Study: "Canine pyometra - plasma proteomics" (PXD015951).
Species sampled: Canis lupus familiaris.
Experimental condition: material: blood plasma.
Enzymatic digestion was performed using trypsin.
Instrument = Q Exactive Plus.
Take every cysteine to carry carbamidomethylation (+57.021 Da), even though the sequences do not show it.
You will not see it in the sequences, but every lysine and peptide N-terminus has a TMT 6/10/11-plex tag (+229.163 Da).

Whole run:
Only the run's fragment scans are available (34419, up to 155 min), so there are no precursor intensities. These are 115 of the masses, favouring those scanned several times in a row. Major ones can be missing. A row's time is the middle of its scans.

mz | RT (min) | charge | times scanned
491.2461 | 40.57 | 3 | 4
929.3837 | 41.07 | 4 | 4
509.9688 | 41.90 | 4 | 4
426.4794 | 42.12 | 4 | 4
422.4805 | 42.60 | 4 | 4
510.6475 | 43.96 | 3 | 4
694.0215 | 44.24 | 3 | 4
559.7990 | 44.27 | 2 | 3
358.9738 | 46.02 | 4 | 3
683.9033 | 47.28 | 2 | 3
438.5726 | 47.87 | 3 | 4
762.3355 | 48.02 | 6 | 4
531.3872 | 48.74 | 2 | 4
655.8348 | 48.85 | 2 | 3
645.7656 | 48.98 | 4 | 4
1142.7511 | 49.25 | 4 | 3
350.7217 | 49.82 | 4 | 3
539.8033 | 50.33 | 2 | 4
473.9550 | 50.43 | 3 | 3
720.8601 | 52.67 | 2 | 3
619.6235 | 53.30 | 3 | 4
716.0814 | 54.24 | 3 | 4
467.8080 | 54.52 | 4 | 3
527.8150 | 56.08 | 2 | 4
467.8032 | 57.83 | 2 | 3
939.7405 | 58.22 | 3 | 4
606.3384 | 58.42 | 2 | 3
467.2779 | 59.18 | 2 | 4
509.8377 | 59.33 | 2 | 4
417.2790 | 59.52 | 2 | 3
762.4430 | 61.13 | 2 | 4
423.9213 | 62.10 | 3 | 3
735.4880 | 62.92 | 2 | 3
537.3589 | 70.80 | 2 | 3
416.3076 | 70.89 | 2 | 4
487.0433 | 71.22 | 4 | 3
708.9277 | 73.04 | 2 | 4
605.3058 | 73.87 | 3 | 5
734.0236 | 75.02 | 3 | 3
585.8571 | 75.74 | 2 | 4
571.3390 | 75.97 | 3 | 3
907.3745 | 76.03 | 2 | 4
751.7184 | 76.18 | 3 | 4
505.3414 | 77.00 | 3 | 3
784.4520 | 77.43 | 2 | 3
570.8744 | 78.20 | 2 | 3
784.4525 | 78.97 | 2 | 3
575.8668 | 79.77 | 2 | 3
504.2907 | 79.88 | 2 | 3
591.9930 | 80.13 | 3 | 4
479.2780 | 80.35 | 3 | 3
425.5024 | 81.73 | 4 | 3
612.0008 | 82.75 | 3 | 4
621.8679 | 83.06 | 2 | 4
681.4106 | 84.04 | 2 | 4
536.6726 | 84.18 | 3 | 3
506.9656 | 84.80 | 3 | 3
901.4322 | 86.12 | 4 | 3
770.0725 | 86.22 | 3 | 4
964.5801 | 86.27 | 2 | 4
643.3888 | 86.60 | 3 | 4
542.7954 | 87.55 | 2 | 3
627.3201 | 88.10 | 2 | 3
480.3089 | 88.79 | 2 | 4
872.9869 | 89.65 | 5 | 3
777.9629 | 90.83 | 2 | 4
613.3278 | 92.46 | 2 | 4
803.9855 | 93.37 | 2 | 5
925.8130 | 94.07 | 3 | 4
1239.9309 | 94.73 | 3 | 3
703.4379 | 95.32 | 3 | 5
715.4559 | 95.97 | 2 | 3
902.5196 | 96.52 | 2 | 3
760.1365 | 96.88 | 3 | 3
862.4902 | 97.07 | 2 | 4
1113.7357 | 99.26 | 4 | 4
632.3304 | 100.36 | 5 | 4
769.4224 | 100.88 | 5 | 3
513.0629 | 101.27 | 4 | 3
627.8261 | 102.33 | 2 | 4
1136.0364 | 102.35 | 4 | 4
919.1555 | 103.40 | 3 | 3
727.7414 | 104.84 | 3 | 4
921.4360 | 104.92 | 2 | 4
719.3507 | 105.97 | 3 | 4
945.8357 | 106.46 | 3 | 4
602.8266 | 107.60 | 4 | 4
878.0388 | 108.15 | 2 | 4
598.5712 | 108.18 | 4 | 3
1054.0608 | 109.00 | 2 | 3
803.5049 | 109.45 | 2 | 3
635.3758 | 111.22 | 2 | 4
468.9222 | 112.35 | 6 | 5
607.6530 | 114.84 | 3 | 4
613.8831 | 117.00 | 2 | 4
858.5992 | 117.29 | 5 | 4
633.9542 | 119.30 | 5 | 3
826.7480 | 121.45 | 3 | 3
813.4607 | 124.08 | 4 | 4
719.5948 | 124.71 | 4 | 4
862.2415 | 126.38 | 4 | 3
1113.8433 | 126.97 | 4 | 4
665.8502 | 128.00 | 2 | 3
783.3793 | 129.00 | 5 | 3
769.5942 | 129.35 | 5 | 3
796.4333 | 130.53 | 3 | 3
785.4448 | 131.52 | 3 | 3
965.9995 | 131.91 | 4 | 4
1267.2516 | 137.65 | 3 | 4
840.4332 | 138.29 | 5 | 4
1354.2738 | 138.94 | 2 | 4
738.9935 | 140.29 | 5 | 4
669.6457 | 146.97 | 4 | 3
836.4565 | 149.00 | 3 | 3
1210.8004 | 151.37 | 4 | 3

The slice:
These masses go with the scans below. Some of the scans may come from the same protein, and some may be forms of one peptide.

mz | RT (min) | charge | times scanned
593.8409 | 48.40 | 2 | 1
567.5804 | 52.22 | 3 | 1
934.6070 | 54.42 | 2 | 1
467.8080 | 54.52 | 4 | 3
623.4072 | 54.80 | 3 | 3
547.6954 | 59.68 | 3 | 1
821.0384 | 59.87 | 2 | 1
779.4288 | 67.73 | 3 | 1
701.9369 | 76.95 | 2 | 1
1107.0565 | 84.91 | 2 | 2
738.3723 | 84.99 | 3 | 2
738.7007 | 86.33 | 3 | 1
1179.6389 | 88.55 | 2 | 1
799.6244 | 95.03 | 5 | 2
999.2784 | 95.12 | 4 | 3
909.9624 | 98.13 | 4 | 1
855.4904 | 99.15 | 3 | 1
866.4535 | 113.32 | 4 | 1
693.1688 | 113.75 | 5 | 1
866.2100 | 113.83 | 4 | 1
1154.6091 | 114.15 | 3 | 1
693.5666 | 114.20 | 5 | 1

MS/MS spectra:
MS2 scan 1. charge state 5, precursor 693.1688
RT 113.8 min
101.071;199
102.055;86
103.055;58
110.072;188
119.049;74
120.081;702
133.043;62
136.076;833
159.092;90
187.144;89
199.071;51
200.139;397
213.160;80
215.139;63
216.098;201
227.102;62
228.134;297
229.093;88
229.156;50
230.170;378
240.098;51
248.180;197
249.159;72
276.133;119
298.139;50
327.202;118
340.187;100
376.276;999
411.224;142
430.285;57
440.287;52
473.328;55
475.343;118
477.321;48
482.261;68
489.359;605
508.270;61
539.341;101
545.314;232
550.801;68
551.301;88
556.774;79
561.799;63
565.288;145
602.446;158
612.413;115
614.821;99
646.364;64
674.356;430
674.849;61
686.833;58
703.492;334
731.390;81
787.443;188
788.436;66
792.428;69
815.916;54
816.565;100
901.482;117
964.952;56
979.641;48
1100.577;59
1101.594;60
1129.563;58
Peptide candidates:
1) SIDELNNNVESVSQSSSSTFQYITLLK (prob. 0.90)
From: Fibrinogen beta chain (FGB, A0A8C0SGZ1)
Peak labels:
mz,ion
376.276,y1+
136.076,imm. Y
120.081,imm. F
489.359,y2+
674.356,b4+
200.139,int LN-CO
230.170,tag ion
703.492,y4+
228.134,int LN
545.314,b3+
216.098,int SQ
101.071,imm. Q
787.443,b5+
602.446,y3+
276.133,int FQ
901.482,b6+
187.144,int IT-CO
229.093,int NN
102.055,imm. E
646.364,a4+
215.139,int IT
1129.563,b8+
430.285,b2+
979.641,y6+

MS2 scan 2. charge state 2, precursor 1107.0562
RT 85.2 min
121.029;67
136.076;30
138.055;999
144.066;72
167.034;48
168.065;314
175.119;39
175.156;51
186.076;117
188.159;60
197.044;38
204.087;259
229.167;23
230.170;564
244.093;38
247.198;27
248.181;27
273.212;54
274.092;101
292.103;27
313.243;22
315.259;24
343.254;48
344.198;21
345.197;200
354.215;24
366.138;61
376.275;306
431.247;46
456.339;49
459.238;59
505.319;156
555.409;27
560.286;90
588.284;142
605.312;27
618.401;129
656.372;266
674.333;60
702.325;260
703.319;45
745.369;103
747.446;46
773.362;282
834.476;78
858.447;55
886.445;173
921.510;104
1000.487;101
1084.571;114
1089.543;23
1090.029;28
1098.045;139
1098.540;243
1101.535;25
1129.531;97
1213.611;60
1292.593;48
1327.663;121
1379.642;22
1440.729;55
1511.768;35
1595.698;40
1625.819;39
Peptide candidates:
1) DNENAINEYSSELEK (prob. 0.99)
From: Fibrinogen beta chain (FGB, A0A8C0SGZ1)
Peak labels:
mz,ion
230.170,tag ion
376.275,y1+
773.362,b5+
702.325,b4+
1098.540,p-NH3++
345.197,b1+
886.445,b6+
505.319,y2+
588.284,b3+
1098.045,p-H2O++
618.401,y3+
1327.663,y9+
1084.571,y7+
921.510,y6+
745.369,a5+
1000.487,b7+
1129.531,b8+
560.286,a3+
834.476,y5+
1213.611,y8+
674.333,a4+
459.238,b2+
858.447,a6+
1440.729,y10+
1292.593,b9+
747.446,y4+
431.247,a2+
1595.698,b12+
1625.819,y12+
244.093,int NE
1511.768,y11+
136.076,imm. Y
1101.535,a8+

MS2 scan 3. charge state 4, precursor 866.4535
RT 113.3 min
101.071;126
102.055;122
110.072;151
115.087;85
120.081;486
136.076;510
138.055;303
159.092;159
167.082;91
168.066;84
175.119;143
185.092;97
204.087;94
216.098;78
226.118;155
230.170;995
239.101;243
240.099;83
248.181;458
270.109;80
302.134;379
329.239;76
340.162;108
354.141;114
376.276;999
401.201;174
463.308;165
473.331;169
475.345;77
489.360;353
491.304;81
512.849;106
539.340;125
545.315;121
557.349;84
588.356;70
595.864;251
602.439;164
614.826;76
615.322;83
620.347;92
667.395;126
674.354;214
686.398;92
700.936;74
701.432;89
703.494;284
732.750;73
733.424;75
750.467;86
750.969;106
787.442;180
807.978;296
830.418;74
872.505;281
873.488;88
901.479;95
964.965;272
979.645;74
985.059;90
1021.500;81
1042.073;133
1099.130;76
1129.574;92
Peptide candidates:
1) SIDELNNNVESVSQ(deam)SSSSTFQYITLLK (prob. 0.35)
2) SIDELNNNVESVSQSSSSTFQ(deam)YITLLK (prob. 0.30)
3) SIDELNNNVESVSQSSSSTFQYITLLK picked at isotope +1 (prob. 0.15)
4) SIDELNNN(deam)VESVSQSSSSTFQYITLLK (prob. 0.05)
The extra dalton could be deamidation or an isotope peak.
From: Fibrinogen beta chain (FGB, A0A8C0SGZ1)
Peak labels for the first candidate:
mz,ion
376.276,y1+
230.170,tag ion
136.076,imm. Y
120.081,imm. F
489.360,y2+
703.494,y4+
674.354,b4+
787.442,b5+
602.439,y3+
101.071,imm. Q
102.055,imm. E
545.315,b3+
901.479,b6+
1129.574,b8+
873.488,a6+
979.645,y6+

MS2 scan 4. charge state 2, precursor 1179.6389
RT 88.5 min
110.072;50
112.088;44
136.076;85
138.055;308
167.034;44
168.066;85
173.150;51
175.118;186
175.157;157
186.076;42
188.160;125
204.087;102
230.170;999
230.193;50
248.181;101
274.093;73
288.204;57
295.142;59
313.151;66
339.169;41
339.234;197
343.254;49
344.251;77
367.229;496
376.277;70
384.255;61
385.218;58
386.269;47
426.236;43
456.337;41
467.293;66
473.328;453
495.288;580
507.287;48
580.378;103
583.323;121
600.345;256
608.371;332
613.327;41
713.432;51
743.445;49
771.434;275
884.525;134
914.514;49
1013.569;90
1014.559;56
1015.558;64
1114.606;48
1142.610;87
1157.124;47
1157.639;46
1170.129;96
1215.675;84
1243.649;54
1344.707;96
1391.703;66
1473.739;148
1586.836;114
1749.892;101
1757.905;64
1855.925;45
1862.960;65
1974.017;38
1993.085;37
Peptide candidates:
1) HQLYIEETVTSNIPTNLR picked at isotope +1 (prob. 0.99)
From: Fibrinogen beta chain (FGB, A0A8C0SGZ1)
Peak labels:
mz,ion
230.170,tag ion
495.288,b2+
367.229,b1+
608.371,b3+
771.434,b4+
600.345,y5+
339.234,a1+
175.118,y1+
1473.739,y13+
884.525,b5+
583.323,y5-NH3+
1586.836,y14+
580.378,a3+
1749.892,y15+
1344.707,y12+
1170.129,p-H2O++
1013.569,b6+
1142.610,b7+
136.076,imm. Y
1215.675,y11+
313.151,int PTN
467.293,a2+
1862.960,y16+
1015.558,y9+
1757.905,b13+
295.142,int PTN-H2O
385.218,y3-NH3+
288.204,y2+
1243.649,b8+
713.432,y6+
110.072,imm. H
743.445,a4+
914.514,y8+
1114.606,y10+
112.088,imm. R-NH3
426.236,int NIPT
1974.017,y17-NH3+

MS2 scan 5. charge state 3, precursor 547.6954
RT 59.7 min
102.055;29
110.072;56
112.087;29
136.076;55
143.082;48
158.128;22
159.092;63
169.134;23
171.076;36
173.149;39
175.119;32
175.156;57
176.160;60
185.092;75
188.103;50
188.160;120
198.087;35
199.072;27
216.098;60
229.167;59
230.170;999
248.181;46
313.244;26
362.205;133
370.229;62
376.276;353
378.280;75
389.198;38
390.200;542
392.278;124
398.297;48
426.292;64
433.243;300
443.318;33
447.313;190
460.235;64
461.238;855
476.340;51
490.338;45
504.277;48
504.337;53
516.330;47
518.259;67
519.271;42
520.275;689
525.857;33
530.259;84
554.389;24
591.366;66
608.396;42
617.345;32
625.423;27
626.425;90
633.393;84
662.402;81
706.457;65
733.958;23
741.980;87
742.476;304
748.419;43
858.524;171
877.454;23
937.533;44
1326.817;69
Peptide candidates:
1) PVKPVASQK (prob. 0.99)
From: Fibrinogen beta chain (FGB, A0A8C0SGZ1)
Peak labels:
mz,ion
230.170,tag ion
376.276,y1+
858.524,y6+
392.278,b3++
662.402,y4+
591.366,y3+
426.292,b2+
504.337,y2+
398.297,a2+
490.338,b5++
608.396,y7++
525.857,b6++

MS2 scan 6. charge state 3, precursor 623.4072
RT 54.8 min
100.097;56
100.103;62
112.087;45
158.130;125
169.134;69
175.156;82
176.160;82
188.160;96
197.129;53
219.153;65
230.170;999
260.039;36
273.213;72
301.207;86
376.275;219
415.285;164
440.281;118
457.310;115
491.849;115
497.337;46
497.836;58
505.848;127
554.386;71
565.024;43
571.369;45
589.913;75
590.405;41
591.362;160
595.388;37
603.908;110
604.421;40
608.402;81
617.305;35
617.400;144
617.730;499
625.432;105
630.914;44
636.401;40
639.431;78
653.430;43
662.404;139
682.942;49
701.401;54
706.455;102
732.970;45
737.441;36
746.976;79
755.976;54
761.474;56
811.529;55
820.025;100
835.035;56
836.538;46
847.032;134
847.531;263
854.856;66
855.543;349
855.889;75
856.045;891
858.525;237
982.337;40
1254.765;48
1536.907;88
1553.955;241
Relative to scan 5, this peptide measures about 227.14 Da heavier. Shared peaks include that scan's y1+, y3+, y4+, y6+ and y7++. Moved by the same mass, divided by the ion's charge: that scan's b2+ to 653.430 (b4+ here), b3++ to 505.848 (b5++ here), b5++ to 603.908 (b7++ here), b6++ to 639.431 (b8++ here).
Peptide candidates:
1) ARPVKPVASQK (prob. 0.99)
From: Fibrinogen beta chain (FGB, A0A8C0SGZ1)
Peak labels:
mz,ion
230.170,tag ion
617.730,p-NH3+++
858.525,y6+
376.275,y1+
591.362,y3+
617.400,p-H2O+++
662.404,y4+
505.848,b5++
440.281,b2-NH3+
457.310,b2+
603.908,b7++
625.432,a4+
706.455,y9++
301.207,b1+
608.402,y7++
746.976,b10++
639.431,b8++
273.213,a1+
554.386,int PVK
761.474,y5+
682.942,b9++
497.337,b5-NH3++
112.087,imm. R-NH3
630.914,b8-NH3++
653.430,b4+
636.401,b4-NH3+
595.388,b7-NH3++

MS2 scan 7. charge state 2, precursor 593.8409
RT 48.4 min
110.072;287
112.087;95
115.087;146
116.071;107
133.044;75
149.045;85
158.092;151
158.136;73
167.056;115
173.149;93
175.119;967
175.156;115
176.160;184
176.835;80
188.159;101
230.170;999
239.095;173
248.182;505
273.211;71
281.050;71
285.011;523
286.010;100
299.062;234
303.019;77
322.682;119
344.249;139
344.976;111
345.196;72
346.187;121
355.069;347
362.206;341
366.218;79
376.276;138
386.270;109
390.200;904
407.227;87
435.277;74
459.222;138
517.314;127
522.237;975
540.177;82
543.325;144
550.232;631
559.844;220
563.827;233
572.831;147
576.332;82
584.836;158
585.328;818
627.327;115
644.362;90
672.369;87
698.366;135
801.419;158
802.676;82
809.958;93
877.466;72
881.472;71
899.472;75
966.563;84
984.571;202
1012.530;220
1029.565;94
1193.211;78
Peptide candidates:
1) REEAPSLR (prob. 0.99)
From: Fibrinogen beta chain (FGB, A0A8C0SGZ1)
Peak labels:
mz,ion
230.170,tag ion
175.119,y1+
585.328,p-NH3++
584.836,p-H2O++
801.419,y7+
158.092,y1-NH3+
543.325,y5+
698.366,b4-NH3+
627.327,b3-NH3+
386.270,b1+
112.087,imm. R-NH3
644.362,b3+
672.369,y6+
899.472,b6+
881.472,b6-H2O+

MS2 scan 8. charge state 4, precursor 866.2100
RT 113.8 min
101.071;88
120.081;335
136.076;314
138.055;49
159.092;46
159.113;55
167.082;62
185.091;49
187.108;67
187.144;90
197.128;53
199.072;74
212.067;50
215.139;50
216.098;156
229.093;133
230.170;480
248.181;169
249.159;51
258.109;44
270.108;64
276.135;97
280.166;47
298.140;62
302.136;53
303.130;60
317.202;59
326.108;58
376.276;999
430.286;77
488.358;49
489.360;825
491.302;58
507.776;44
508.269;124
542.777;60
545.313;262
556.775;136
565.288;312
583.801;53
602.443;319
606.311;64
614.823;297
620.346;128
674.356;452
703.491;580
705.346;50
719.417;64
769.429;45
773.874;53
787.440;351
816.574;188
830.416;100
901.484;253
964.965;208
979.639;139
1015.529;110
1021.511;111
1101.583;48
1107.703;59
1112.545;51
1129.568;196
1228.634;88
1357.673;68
Same neutral mass as scan 1, at another charge and at about the same time. The peaks in common include scan 1's b5+, b6+, b8+, y1+, y2+, y3+, y4+ and y6+.
Peptide candidates:
1) SIDELNNNVESVSQSSSSTFQYITLLK (prob. 0.99)
From: Fibrinogen beta chain (FGB, A0A8C0SGZ1)
Peak labels:
mz,ion
376.276,y1+
489.360,y2+
703.491,y4+
230.170,tag ion
674.356,b4+
787.440,b5+
120.081,imm. F
602.443,y3+
136.076,imm. Y
545.313,b3+
901.484,b6+
1129.568,b8+
816.574,y5+
216.098,int SQ
979.639,y6+
229.093,int NN
1015.529,b7+
276.135,int FQ
187.144,int IT-CO
101.071,imm. Q
1228.634,b9+
430.286,b2+
1357.673,b10+
187.108,int SV
303.130,int SQS
1107.703,y7+
317.202,b1+
159.113,int SV-CO
197.128,int IT-H2O
1112.545,b8-NH3+
215.139,int IT
769.429,b5-H2O+

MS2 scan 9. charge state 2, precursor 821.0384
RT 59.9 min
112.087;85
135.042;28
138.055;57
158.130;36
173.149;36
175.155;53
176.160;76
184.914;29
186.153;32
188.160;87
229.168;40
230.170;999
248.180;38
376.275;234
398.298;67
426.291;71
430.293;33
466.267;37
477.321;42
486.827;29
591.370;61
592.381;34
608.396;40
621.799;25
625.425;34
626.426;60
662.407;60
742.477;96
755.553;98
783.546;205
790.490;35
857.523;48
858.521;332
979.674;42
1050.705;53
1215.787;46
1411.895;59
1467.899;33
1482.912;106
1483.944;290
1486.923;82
Same neutral mass as scan 5, in a different charge state and at about the same time. Recurring here: that scan's b2+, y1+, y3+, y4+, y6+ and y7++.
Peptide candidates:
1) PVKPVASQK (prob. 0.98)
From: Fibrinogen beta chain (FGB, A0A8C0SGZ1)
Peak labels:
mz,ion
230.170,tag ion
858.521,y6+
376.275,y1+
783.546,b3+
755.553,a3+
426.291,b2+
398.298,a2+
591.370,y3+
662.407,y4+
1050.705,b6+
1215.787,y7+
979.674,b5+
608.396,y7++
625.425,int KPVA

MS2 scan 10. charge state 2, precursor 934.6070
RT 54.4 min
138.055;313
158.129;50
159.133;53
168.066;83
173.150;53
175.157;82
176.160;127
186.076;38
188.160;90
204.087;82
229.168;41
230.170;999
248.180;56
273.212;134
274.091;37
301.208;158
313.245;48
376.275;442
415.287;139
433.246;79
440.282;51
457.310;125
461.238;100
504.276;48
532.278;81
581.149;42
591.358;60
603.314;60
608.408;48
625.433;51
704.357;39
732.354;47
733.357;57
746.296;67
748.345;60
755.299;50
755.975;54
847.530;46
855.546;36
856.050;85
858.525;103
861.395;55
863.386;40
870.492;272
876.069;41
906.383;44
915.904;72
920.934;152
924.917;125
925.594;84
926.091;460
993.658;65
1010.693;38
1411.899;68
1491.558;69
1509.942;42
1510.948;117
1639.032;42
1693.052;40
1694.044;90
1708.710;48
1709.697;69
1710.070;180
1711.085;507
Same neutral mass as scan 6, at another charge and at about the same time. Shared peaks include that scan's b1+, b2+, y1+, y3+ and y6+.
Peptide candidates:
1) ARPVKPVASQK (prob. 0.98)
From: Fibrinogen beta chain (FGB, A0A8C0SGZ1)
Peak labels:
mz,ion
230.170,tag ion
926.091,p-NH3++
376.275,y1+
301.208,b1+
273.212,a1+
457.310,b2+
858.525,y6+
925.594,p-H2O++
1411.899,y9+
993.658,b5-NH3+
591.358,y3+
440.282,b2-NH3+
1010.693,b5+

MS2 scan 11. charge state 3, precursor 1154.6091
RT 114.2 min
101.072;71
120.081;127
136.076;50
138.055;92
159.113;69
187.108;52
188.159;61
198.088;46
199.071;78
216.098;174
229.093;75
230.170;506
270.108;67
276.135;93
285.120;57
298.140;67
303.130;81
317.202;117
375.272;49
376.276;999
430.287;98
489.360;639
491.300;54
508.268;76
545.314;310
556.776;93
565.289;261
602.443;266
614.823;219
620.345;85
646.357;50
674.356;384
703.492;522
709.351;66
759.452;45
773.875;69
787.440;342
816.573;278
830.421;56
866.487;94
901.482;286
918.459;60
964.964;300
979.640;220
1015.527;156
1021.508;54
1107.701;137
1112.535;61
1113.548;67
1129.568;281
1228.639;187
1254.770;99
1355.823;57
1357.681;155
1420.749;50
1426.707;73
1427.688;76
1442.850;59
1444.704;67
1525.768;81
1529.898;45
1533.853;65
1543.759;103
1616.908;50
The same neutral mass as scan 1, at another charge and at about the same time. Recurring here: that scan's b5+, b6+, b8+, y1+, y2+, y3+, y4+ and y6+.
Peptide candidates:
1) SIDELNNNVESVSQSSSSTFQYITLLK (prob. 0.99)
From: Fibrinogen beta chain (FGB, A0A8C0SGZ1)
Peak labels:
mz,ion
376.276,y1+
489.360,y2+
703.492,y4+
230.170,tag ion
674.356,b4+
787.440,b5+
545.314,b3+
901.482,b6+
1129.568,b8+
816.573,y5+
602.443,y3+
979.640,y6+
1228.639,b9+
216.098,int SQ
1015.527,b7+
1357.681,b10+
1107.701,y7+
120.081,imm. F
317.202,b1+
1254.770,y8+
430.287,b2+
276.135,int FQ
303.130,int SQS
1525.768,b12-H2O+
1427.688,b11-NH3+
229.093,int NN
1426.707,b11-H2O+
101.072,imm. Q
159.113,int SV-CO
1444.704,b11+
1113.548,b8-NH3+ M+1
1112.535,b8-NH3+
1442.850,y10+
1355.823,y9+
285.120,int SQS-H2O
187.108,int SV
646.357,a4+
1616.908,y12+
136.076,imm. Y
198.088,int SQ-H2O
Likely interfering peptide: SQCLAEVERDELPGDLPSLAADFVEDK [z=3] - y2+ 491.300, y3+ 620.345, y5+ 866.487, b6+ 918.459, y11+ 1420.749

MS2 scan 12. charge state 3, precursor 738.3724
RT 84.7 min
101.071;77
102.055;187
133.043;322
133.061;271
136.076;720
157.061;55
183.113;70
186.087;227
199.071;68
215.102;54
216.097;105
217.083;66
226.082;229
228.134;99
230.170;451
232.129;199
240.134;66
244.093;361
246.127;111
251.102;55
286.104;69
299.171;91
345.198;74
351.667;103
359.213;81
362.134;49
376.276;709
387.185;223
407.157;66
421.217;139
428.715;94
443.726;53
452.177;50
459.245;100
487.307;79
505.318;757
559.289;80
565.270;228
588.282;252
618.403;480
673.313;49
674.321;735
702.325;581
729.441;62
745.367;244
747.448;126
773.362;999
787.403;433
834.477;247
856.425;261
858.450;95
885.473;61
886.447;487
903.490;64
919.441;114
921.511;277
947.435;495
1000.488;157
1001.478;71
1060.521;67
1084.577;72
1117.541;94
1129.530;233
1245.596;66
Same neutral mass as scan 2, at another charge and at about the same time. Shared peaks include that scan's b8+, y1+, y2+, y3+, y4+, y5+, y6+ and y7+.
Peptide candidates:
1) DNENAINEYSSELEK (prob. 0.99)
From: Fibrinogen beta chain (FGB, A0A8C0SGZ1)
Peak labels:
mz,ion
773.362,b5+
505.318,y2+
136.076,imm. Y
376.276,y1+
702.325,b4+
886.447,b6+
618.403,y3+
230.170,tag ion
244.093,int NE
921.511,y6+
588.282,b3+
834.477,y5+
745.367,a5+
1129.530,b8+
226.082,int NE-H2O
186.087,int NA
102.055,imm. E
1000.488,b7+
747.448,y4+
216.097,int NE-CO
459.245,b2+
228.134,int IN
858.450,a6+
299.171,int NAI
487.307,y2-H2O+
345.198,b1+
1084.577,y7+
199.071,int SE-H2O
407.157,int NEY
217.083,int SE
903.490,y6-H2O+
729.441,y4-H2O+
251.102,int YS

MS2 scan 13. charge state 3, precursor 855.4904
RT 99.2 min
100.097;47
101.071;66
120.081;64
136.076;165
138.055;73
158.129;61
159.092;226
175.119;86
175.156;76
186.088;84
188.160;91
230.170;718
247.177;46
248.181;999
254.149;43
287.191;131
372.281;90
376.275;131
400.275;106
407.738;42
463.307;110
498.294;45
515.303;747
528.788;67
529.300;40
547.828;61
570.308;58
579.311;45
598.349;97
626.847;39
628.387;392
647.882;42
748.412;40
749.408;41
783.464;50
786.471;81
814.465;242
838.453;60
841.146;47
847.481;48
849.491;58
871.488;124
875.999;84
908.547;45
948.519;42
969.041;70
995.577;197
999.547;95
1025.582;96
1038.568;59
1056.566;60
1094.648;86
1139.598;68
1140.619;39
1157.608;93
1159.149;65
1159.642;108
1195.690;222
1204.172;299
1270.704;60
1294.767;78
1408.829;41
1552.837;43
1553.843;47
Peptide candidates:
1) SSTFQYITLLKDM(ox)WK (prob. 0.25)
From: Fibrinogen beta chain (FGB, A0A8C0SGZ1), if the peptide is right
Peak labels:
mz,ion
230.170,tag ion
159.092,imm. W
136.076,imm. Y
376.275,y1+
1157.608,b8+
1294.767,y6+
1139.598,b8-H2O+
101.071,imm. Q
120.081,imm. F
1270.704,b9+
1056.566,b7+
1038.568,b7-H2O+
849.491,p-H2O+++
647.882,y6++

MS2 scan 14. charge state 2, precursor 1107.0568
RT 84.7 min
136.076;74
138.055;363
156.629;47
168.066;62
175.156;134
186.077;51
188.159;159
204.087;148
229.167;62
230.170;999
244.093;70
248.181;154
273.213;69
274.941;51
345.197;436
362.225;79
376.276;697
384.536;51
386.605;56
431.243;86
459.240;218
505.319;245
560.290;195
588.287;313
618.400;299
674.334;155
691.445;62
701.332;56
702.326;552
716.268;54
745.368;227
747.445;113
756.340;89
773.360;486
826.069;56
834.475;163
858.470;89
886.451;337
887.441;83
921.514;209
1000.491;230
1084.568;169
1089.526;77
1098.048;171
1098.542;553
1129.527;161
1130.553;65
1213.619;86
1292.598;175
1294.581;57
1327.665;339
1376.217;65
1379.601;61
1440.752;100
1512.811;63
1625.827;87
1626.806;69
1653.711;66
The same precursor as scan 2. Shared peaks include that scan's y4+, y5+, y6+, y7+, y8+, y9+, y10+ and y12+.
Peptide candidates:
1) DNENAINEYSSELEK (prob. 0.99)
From: Fibrinogen beta chain (FGB, A0A8C0SGZ1)
Peak labels:
mz,ion
230.170,tag ion
376.276,y1+
1098.542,p-NH3++
702.326,b4+
773.360,b5+
345.197,b1+
1327.665,y9+
886.451,b6+
588.287,b3+
618.400,y3+
505.319,y2+
1000.491,b7+
745.368,a5+
459.240,b2+
921.514,y6+
560.290,a3+
1292.598,b9+
1098.048,p-H2O++
1084.568,y7+
834.475,y5+
1129.527,b8+
674.334,a4+
747.445,y4+
1440.752,y10+
756.340,b5-NH3+
1625.827,y12+
1213.619,y8+
431.243,a2+
136.076,imm. Y
244.093,int NE
1379.601,b10+

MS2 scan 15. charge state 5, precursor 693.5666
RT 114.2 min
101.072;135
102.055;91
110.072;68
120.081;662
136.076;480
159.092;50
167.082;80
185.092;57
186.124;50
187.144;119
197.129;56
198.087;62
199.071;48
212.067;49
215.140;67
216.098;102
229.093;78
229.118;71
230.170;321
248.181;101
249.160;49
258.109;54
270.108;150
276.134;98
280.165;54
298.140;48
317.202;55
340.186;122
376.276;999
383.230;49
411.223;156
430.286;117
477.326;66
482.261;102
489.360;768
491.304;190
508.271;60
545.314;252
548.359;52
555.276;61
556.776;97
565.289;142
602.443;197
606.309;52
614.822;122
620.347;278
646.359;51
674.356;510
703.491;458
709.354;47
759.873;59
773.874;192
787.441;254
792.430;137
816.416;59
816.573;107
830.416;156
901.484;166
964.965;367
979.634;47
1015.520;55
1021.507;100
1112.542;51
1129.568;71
Peptide candidates:
1) SIDELNNNVESVSQSSSSTFQYITLLK picked at isotope +2 (prob. 0.45)
2) SIDELNNNVESVSQ(deam)SSSSTFQYITLLK picked at isotope +1 (prob. 0.25)
3) SIDELNNNVESVSQSSSSTFQ(deam)YITLLK picked at isotope +1 (prob. 0.25)
The extra dalton could be deamidation or an isotope peak.
From: Fibrinogen beta chain (FGB, A0A8C0SGZ1)
Peak labels for the first candidate:
mz,ion
376.276,y1+
489.360,y2+
120.081,imm. F
674.356,b4+
136.076,imm. Y
703.491,y4+
230.170,tag ion
787.441,b5+
545.314,b3+
602.443,y3+
901.484,b6+
101.072,imm. Q
187.144,int IT-CO
430.286,b2+
816.573,y5+
216.098,int SQ
276.134,int FQ
102.055,imm. E
229.093,int NN
229.118,int ID
1129.568,b8+
215.140,int IT
198.087,int SQ-H2O
197.129,int IT-H2O
317.202,b1+
1015.520,b7+
1112.542,b8-NH3+
646.359,a4+
979.634,y6+

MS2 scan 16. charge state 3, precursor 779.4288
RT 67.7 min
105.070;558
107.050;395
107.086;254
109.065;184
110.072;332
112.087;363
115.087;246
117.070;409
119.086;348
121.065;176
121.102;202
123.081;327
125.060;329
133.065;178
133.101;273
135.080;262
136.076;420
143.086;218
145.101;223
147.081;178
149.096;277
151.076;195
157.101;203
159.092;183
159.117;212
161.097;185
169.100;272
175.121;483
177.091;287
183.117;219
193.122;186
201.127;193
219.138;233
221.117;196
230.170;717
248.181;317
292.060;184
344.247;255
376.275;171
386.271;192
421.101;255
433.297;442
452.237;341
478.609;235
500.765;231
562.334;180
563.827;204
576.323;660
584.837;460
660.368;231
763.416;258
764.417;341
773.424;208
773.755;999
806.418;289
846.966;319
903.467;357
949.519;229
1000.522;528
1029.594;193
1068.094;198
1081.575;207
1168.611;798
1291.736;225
Peptide candidates:
1) REEAPSLRPAPPPISGGGYR (prob. 0.90)
From: Fibrinogen beta chain (FGB, A0A8C0SGZ1)
Peak labels:
mz,ion
773.755,p-NH3+++
1168.611,y12+
230.170,tag ion
576.323,b8-NH3++
1000.522,y10+
175.121,y1+
584.837,b8++
136.076,imm. Y
112.087,imm. R-NH3
903.467,y9+
452.237,y9++
846.966,y17++
806.418,y8+
500.765,y10++
660.368,b10-NH3++
773.424,p-H2O+++
1081.575,b19++
386.271,b1+

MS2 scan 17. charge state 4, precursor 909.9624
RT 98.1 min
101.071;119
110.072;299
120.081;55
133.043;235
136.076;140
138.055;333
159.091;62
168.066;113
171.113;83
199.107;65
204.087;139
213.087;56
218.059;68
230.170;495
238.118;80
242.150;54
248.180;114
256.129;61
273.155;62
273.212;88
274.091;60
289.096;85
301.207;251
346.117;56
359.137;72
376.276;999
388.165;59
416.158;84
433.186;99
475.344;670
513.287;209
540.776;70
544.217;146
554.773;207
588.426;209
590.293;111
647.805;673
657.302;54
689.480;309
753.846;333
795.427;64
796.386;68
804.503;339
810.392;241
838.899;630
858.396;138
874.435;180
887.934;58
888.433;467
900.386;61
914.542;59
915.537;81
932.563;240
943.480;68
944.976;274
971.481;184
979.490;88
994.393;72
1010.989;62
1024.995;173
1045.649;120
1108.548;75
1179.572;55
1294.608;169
Peptide candidates:
1) APDAGGCLHADPDLGVLCPTGCQLQDTLVK (prob. 0.99)
From: Fibrinogen beta chain (FGB, A0A8C0SGZ1)
Peak labels:
mz,ion
376.276,y1+
647.805,b11++
475.344,y2+
838.899,b15++
230.170,tag ion
888.433,b16++
804.503,y5+
753.846,b13++
689.480,y4+
110.072,imm. H
944.976,b17++
301.207,b1+
810.392,b14++
932.563,y6+
133.043,imm. C(cam)
588.426,y3+
513.287,b3+
554.773,b9++
971.481,b8+
1024.995,b18++
1294.608,b11+
544.217,int PTGCQ
858.396,b7+
1045.649,y7+
101.071,imm. Q
590.293,b10++
273.212,a1+
289.096,int CQ
416.158,int CPTG
171.113,int LG
915.537,y6-NH3+
238.118,int PTG-H2O
1108.548,b9+
359.137,int CPT
218.059,int GC
199.107,int PT
256.129,int PTG
388.165,int GGCL
213.087,int PD
346.117,int GCQ
1179.572,b10+
657.302,int PTGCQL
242.150,int QL

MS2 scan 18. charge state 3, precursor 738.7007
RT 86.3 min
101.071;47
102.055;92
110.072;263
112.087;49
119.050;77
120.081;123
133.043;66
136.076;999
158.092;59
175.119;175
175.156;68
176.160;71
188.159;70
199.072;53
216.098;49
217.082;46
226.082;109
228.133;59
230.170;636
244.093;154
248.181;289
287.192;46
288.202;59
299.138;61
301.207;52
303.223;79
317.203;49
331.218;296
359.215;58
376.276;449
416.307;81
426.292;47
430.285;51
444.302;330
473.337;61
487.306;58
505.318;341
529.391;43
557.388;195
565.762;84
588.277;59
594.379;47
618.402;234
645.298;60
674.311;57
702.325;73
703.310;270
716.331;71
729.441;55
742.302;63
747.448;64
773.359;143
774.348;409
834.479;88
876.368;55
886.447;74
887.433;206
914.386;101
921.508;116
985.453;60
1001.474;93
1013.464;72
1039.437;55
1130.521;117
Relative to scan 14, the neutral mass is about 0.98 Da heavier. The peaks in common include that scan's b3+, y1+, y2+, y3+, y4+, y5+ and y6+. Shifted by that mass: that scan's b4+ to 703.310, b5+ to 774.348, b6+ to 887.433, b7+ to 1001.474, b8+ to 1130.521.
Peptide candidates:
1) DNEN(deam)AINEYSSELEK (prob. 0.90)
2) DN(deam)ENAINEYSSELEK (prob. 0.05)
These differ only in where the modification sits.
From: Fibrinogen beta chain (FGB, A0A8C0SGZ1)
Peak labels for the first candidate:
mz,ion
136.076,imm. Y
230.170,tag ion
376.276,y1+
774.348,b5+
505.318,y2+
703.310,b4+
618.402,y3+
887.433,b6+
244.093,int NE
1130.521,b8+
921.508,y6+
226.082,int NE-H2O
1001.474,b7+
102.055,imm. E
834.479,y5+
747.448,y4+
588.277,b3+
228.133,int IN
487.306,y2-H2O+
729.441,y4-H2O+
199.072,int SE-H2O
216.098,int NE-CO
317.203,a1+
217.082,int SE

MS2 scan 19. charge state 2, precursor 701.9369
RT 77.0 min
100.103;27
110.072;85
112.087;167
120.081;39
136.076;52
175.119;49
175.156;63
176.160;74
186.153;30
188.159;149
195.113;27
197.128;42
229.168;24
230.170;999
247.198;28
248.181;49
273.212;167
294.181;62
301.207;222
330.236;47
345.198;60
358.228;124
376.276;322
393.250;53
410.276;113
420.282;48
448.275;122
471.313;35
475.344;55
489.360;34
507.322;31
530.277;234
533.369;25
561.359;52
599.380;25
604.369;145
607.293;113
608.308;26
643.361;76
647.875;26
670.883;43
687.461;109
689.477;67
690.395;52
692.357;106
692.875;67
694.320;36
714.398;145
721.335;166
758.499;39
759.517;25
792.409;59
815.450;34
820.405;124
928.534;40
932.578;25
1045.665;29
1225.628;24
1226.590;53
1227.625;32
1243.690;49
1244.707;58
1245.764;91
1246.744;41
Compared with scan 17, this peptide measures about 2233.96 Da lighter. The peaks in common include scan 17's y1+, y2+ and y4+.
Peptide candidates:
1) QLQDTLVK (prob. 0.99)
From: Fibrinogen beta chain (FGB, A0A8C0SGZ1)
Peak labels:
mz,ion
230.170,tag ion
376.276,y1+
714.398,b4+
358.228,b1+
689.477,y4+
475.344,y2+
330.236,a1+
928.534,b6+
471.313,b2+
815.450,b5+
599.380,b3+

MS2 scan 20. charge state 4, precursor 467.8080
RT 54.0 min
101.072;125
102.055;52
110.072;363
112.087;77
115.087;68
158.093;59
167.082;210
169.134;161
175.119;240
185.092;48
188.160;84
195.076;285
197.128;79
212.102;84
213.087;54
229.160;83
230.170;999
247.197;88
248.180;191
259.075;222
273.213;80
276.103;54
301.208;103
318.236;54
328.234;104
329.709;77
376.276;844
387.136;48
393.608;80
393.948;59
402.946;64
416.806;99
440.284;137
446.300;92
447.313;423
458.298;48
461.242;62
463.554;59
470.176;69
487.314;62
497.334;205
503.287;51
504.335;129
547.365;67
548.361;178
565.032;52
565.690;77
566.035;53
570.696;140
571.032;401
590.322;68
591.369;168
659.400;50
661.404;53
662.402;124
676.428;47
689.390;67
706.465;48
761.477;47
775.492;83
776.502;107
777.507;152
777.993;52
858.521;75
Same neutral mass as scan 6, in a different charge state. Shared peaks include scan 6's b1+, y1+, y3+, y4+, y5+, y6+ and y9++.
Peptide candidates:
1) ARPVKPVASQK (prob. 0.99)
From: Fibrinogen beta chain (FGB, A0A8C0SGZ1)
Peak labels:
mz,ion
230.170,tag ion
376.276,y1+
497.334,b5-NH3++
591.369,y3+
440.284,b2-NH3+
504.335,y2+
101.072,imm. Q
662.402,y4+
301.208,b1+
775.492,y10-H2O++
229.160,b2++
273.213,a1+
112.087,imm. R-NH3
858.521,y6+
402.946,b7+++
487.314,y2-NH3+
463.554,p-NH3++++
706.465,y9++
761.477,y5+

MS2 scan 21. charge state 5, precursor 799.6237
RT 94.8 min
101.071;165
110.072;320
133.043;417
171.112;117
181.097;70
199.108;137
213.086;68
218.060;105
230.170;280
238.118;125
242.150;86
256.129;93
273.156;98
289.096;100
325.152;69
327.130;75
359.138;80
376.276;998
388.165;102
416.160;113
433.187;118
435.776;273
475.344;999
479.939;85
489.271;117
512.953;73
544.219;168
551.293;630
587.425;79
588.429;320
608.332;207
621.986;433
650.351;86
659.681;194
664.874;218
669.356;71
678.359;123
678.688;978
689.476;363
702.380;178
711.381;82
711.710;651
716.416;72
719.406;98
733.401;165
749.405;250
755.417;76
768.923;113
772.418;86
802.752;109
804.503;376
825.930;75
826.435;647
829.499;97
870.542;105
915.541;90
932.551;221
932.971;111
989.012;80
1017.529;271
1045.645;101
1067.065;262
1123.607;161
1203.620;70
Against scan 17, this peptide measures about 357.26 Da heavier. Recurring here: that scan's y1+, y2+, y3+, y4+, y5+ and y7+. Moved by the same mass, divided by the ion's charge: scan 17's b3+ to 870.542 (b4+ here), b9++ to 733.401 (b10++ here), b10++ to 768.923 (b11++ here), b11++ to 826.435 (b12++ here), b14++ to 989.012 (b15++ here).
Peptide candidates:
1) KAPDAGGCLHADPDLGVLCPTGCQLQDTLVK (prob. 0.99)
From: Fibrinogen beta chain (FGB, A0A8C0SGZ1)
Peak labels:
mz,ion
475.344,y2+
376.276,y1+
678.688,b16+++
711.710,b17+++
826.435,b12++
551.293,b12+++
621.986,b14+++
133.043,imm. C(cam)
804.503,y5+
689.476,y4+
110.072,imm. H
588.429,y3+
230.170,tag ion
435.776,b4++
1017.529,b16++
1067.065,b17++
749.405,b18+++
664.874,b9++
608.332,b8++
659.681,b15+++
544.219,int PTGCQ
733.401,b10++
101.071,imm. Q
1123.607,b18++
199.108,int PT
238.118,int PTG-H2O
171.112,int LG
489.271,b10+++
416.160,int CPTG
768.923,b11++
802.752,b19+++
870.542,b4+
218.060,int GC
388.165,int GGCL
1045.645,y7+
289.096,int CQ
256.129,int PTG
915.541,y6-NH3+
242.150,int QL
359.138,int CPT
989.012,b15++
587.425,b1+
512.953,b11+++
1203.620,b19++
181.097,int PT-H2O
213.086,int PD

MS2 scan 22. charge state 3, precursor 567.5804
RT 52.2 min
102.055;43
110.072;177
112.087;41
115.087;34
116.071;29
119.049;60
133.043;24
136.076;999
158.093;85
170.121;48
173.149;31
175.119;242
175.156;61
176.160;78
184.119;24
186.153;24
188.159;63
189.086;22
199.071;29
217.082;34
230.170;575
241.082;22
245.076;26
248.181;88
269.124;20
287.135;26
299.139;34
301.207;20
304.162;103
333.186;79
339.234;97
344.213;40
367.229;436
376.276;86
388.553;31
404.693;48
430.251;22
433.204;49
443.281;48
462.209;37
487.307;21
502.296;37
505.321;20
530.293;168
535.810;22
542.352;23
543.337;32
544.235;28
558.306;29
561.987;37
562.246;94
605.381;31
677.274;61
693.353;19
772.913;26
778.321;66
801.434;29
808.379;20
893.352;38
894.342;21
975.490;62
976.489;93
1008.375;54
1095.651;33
Peptide candidates:
1) HYYDDTDEEER (prob. 0.99)
From: Fibrinogen beta chain (FGB, A0A8C0SGZ1)
Peak labels:
mz,ion
136.076,imm. Y
230.170,tag ion
367.229,b1+
175.119,y1+
110.072,imm. H
530.293,b2+
304.162,y2+
339.234,a1+
562.246,y4+
158.093,y1-NH3+
778.321,y6+
677.274,y5+
1008.375,y8+
433.204,y3+
404.693,b4++
102.055,imm. E
112.087,imm. R-NH3
893.352,y7+
462.209,b5++
502.296,a2+
217.082,int DT
199.071,int DT-H2O
544.235,y4-H2O+
245.076,int DE
287.135,y2-NH3+
184.119,b1++
189.086,int DT-CO
808.379,b4+
693.353,b3+

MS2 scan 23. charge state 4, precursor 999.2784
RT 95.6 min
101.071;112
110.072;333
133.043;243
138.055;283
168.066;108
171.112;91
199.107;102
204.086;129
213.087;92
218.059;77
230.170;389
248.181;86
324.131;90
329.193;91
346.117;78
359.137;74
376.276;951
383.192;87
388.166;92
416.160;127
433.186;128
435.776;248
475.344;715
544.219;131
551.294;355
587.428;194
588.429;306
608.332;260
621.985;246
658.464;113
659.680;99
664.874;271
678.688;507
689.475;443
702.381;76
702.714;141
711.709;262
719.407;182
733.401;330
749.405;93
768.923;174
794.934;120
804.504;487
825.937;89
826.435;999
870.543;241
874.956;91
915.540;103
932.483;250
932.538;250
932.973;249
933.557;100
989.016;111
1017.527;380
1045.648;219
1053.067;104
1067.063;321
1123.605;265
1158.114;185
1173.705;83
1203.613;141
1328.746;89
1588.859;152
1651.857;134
The same neutral mass as scan 21, in a different charge state. The peaks in common include scan 21's b18+++, b19++, y1+, y2+, y3+, y4+, y5+ and y7+.
Peptide candidates:
1) KAPDAGGCLHADPDLGVLCPTGCQLQDTLVK (prob. 0.99)
From: Fibrinogen beta chain (FGB, A0A8C0SGZ1)
Peak labels:
mz,ion
826.435,b12++
376.276,y1+
475.344,y2+
678.688,b16+++
804.504,y5+
689.475,y4+
230.170,tag ion
1017.527,b16++
551.294,b12+++
110.072,imm. H
733.401,b10++
1067.063,b17++
588.429,y3+
664.874,b9++
1123.605,b18++
711.709,b17+++
608.332,b8++
932.483,b14++
435.776,b4++
621.985,b14+++
133.043,imm. C(cam)
870.543,b4+
1045.648,y7+
587.428,b1+
768.923,b11++
1588.859,y12+
1203.613,b19++
1651.857,b12+
544.219,int PTGCQ
416.160,int CPTG
794.934,y12++
658.464,b2+
101.071,imm. Q
989.016,b15++
915.540,y6-NH3+
199.107,int PT
659.680,b15+++
749.405,b18+++
213.087,int PD
388.166,int GGCL
171.112,int LG
874.956,b13++
324.131,int HAD
1328.746,b9+
383.192,int PDLG
1173.705,y8+
346.117,int GCQ
218.059,int GC
359.137,int CPT

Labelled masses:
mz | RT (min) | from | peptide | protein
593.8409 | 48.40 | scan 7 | REEAPSLR | FGB
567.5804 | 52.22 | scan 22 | HYYDDTDEEER | FGB
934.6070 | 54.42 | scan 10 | ARPVKPVASQK | FGB
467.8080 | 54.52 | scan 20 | ARPVKPVASQK | FGB
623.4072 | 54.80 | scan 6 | ARPVKPVASQK | FGB
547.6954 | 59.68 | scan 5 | PVKPVASQK | FGB
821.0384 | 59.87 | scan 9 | PVKPVASQK | FGB
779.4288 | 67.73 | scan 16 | REEAPSLRPAPPPISGGGYR | FGB
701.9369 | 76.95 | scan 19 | QLQDTLVK | FGB
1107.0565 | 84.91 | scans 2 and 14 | DNENAINEYSSELEK | FGB
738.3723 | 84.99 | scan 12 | DNENAINEYSSELEK | FGB
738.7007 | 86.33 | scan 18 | DNEN(deam)AINEYSSELEK (site uncertain) | FGB
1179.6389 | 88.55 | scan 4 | HQLYIEETVTSNIPTNLR picked at isotope +1 | FGB
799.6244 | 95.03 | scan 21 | KAPDAGGCLHADPDLGVLCPTGCQLQDTLVK | FGB
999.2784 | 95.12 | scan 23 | KAPDAGGCLHADPDLGVLCPTGCQLQDTLVK | FGB
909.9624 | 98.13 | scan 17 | APDAGGCLHADPDLGVLCPTGCQLQDTLVK | FGB
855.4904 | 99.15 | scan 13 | SSTFQYITLLKDM(ox)WK (only a guess) | FGB, if the peptide is right
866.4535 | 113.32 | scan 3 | SIDELNNNVESVSQ(deam)SSSSTFQYITLLK (uncertain) | FGB
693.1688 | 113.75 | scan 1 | SIDELNNNVESVSQSSSSTFQYITLLK | FGB
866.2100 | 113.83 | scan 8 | SIDELNNNVESVSQSSSSTFQYITLLK | FGB
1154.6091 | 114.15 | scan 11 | SIDELNNNVESVSQSSSSTFQYITLLK | FGB
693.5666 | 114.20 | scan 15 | SIDELNNNVESVSQSSSSTFQYITLLK picked at isotope +2 (uncertain) | FGB

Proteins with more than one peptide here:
- Scans 1, 2, 3, 4, 5, 6, 7, 8, 9, 10, 11, 12, 14, 15, 16, 17, 18, 19, 20, 21, 22 and 23: 11 peptides of Fibrinogen beta chain (FGB, A0A8C0SGZ1). These scans cover residues 30-40, 57-87, 92-122, 130-156 and 168-200 of its 495 residues. Scan 13 may belong here too.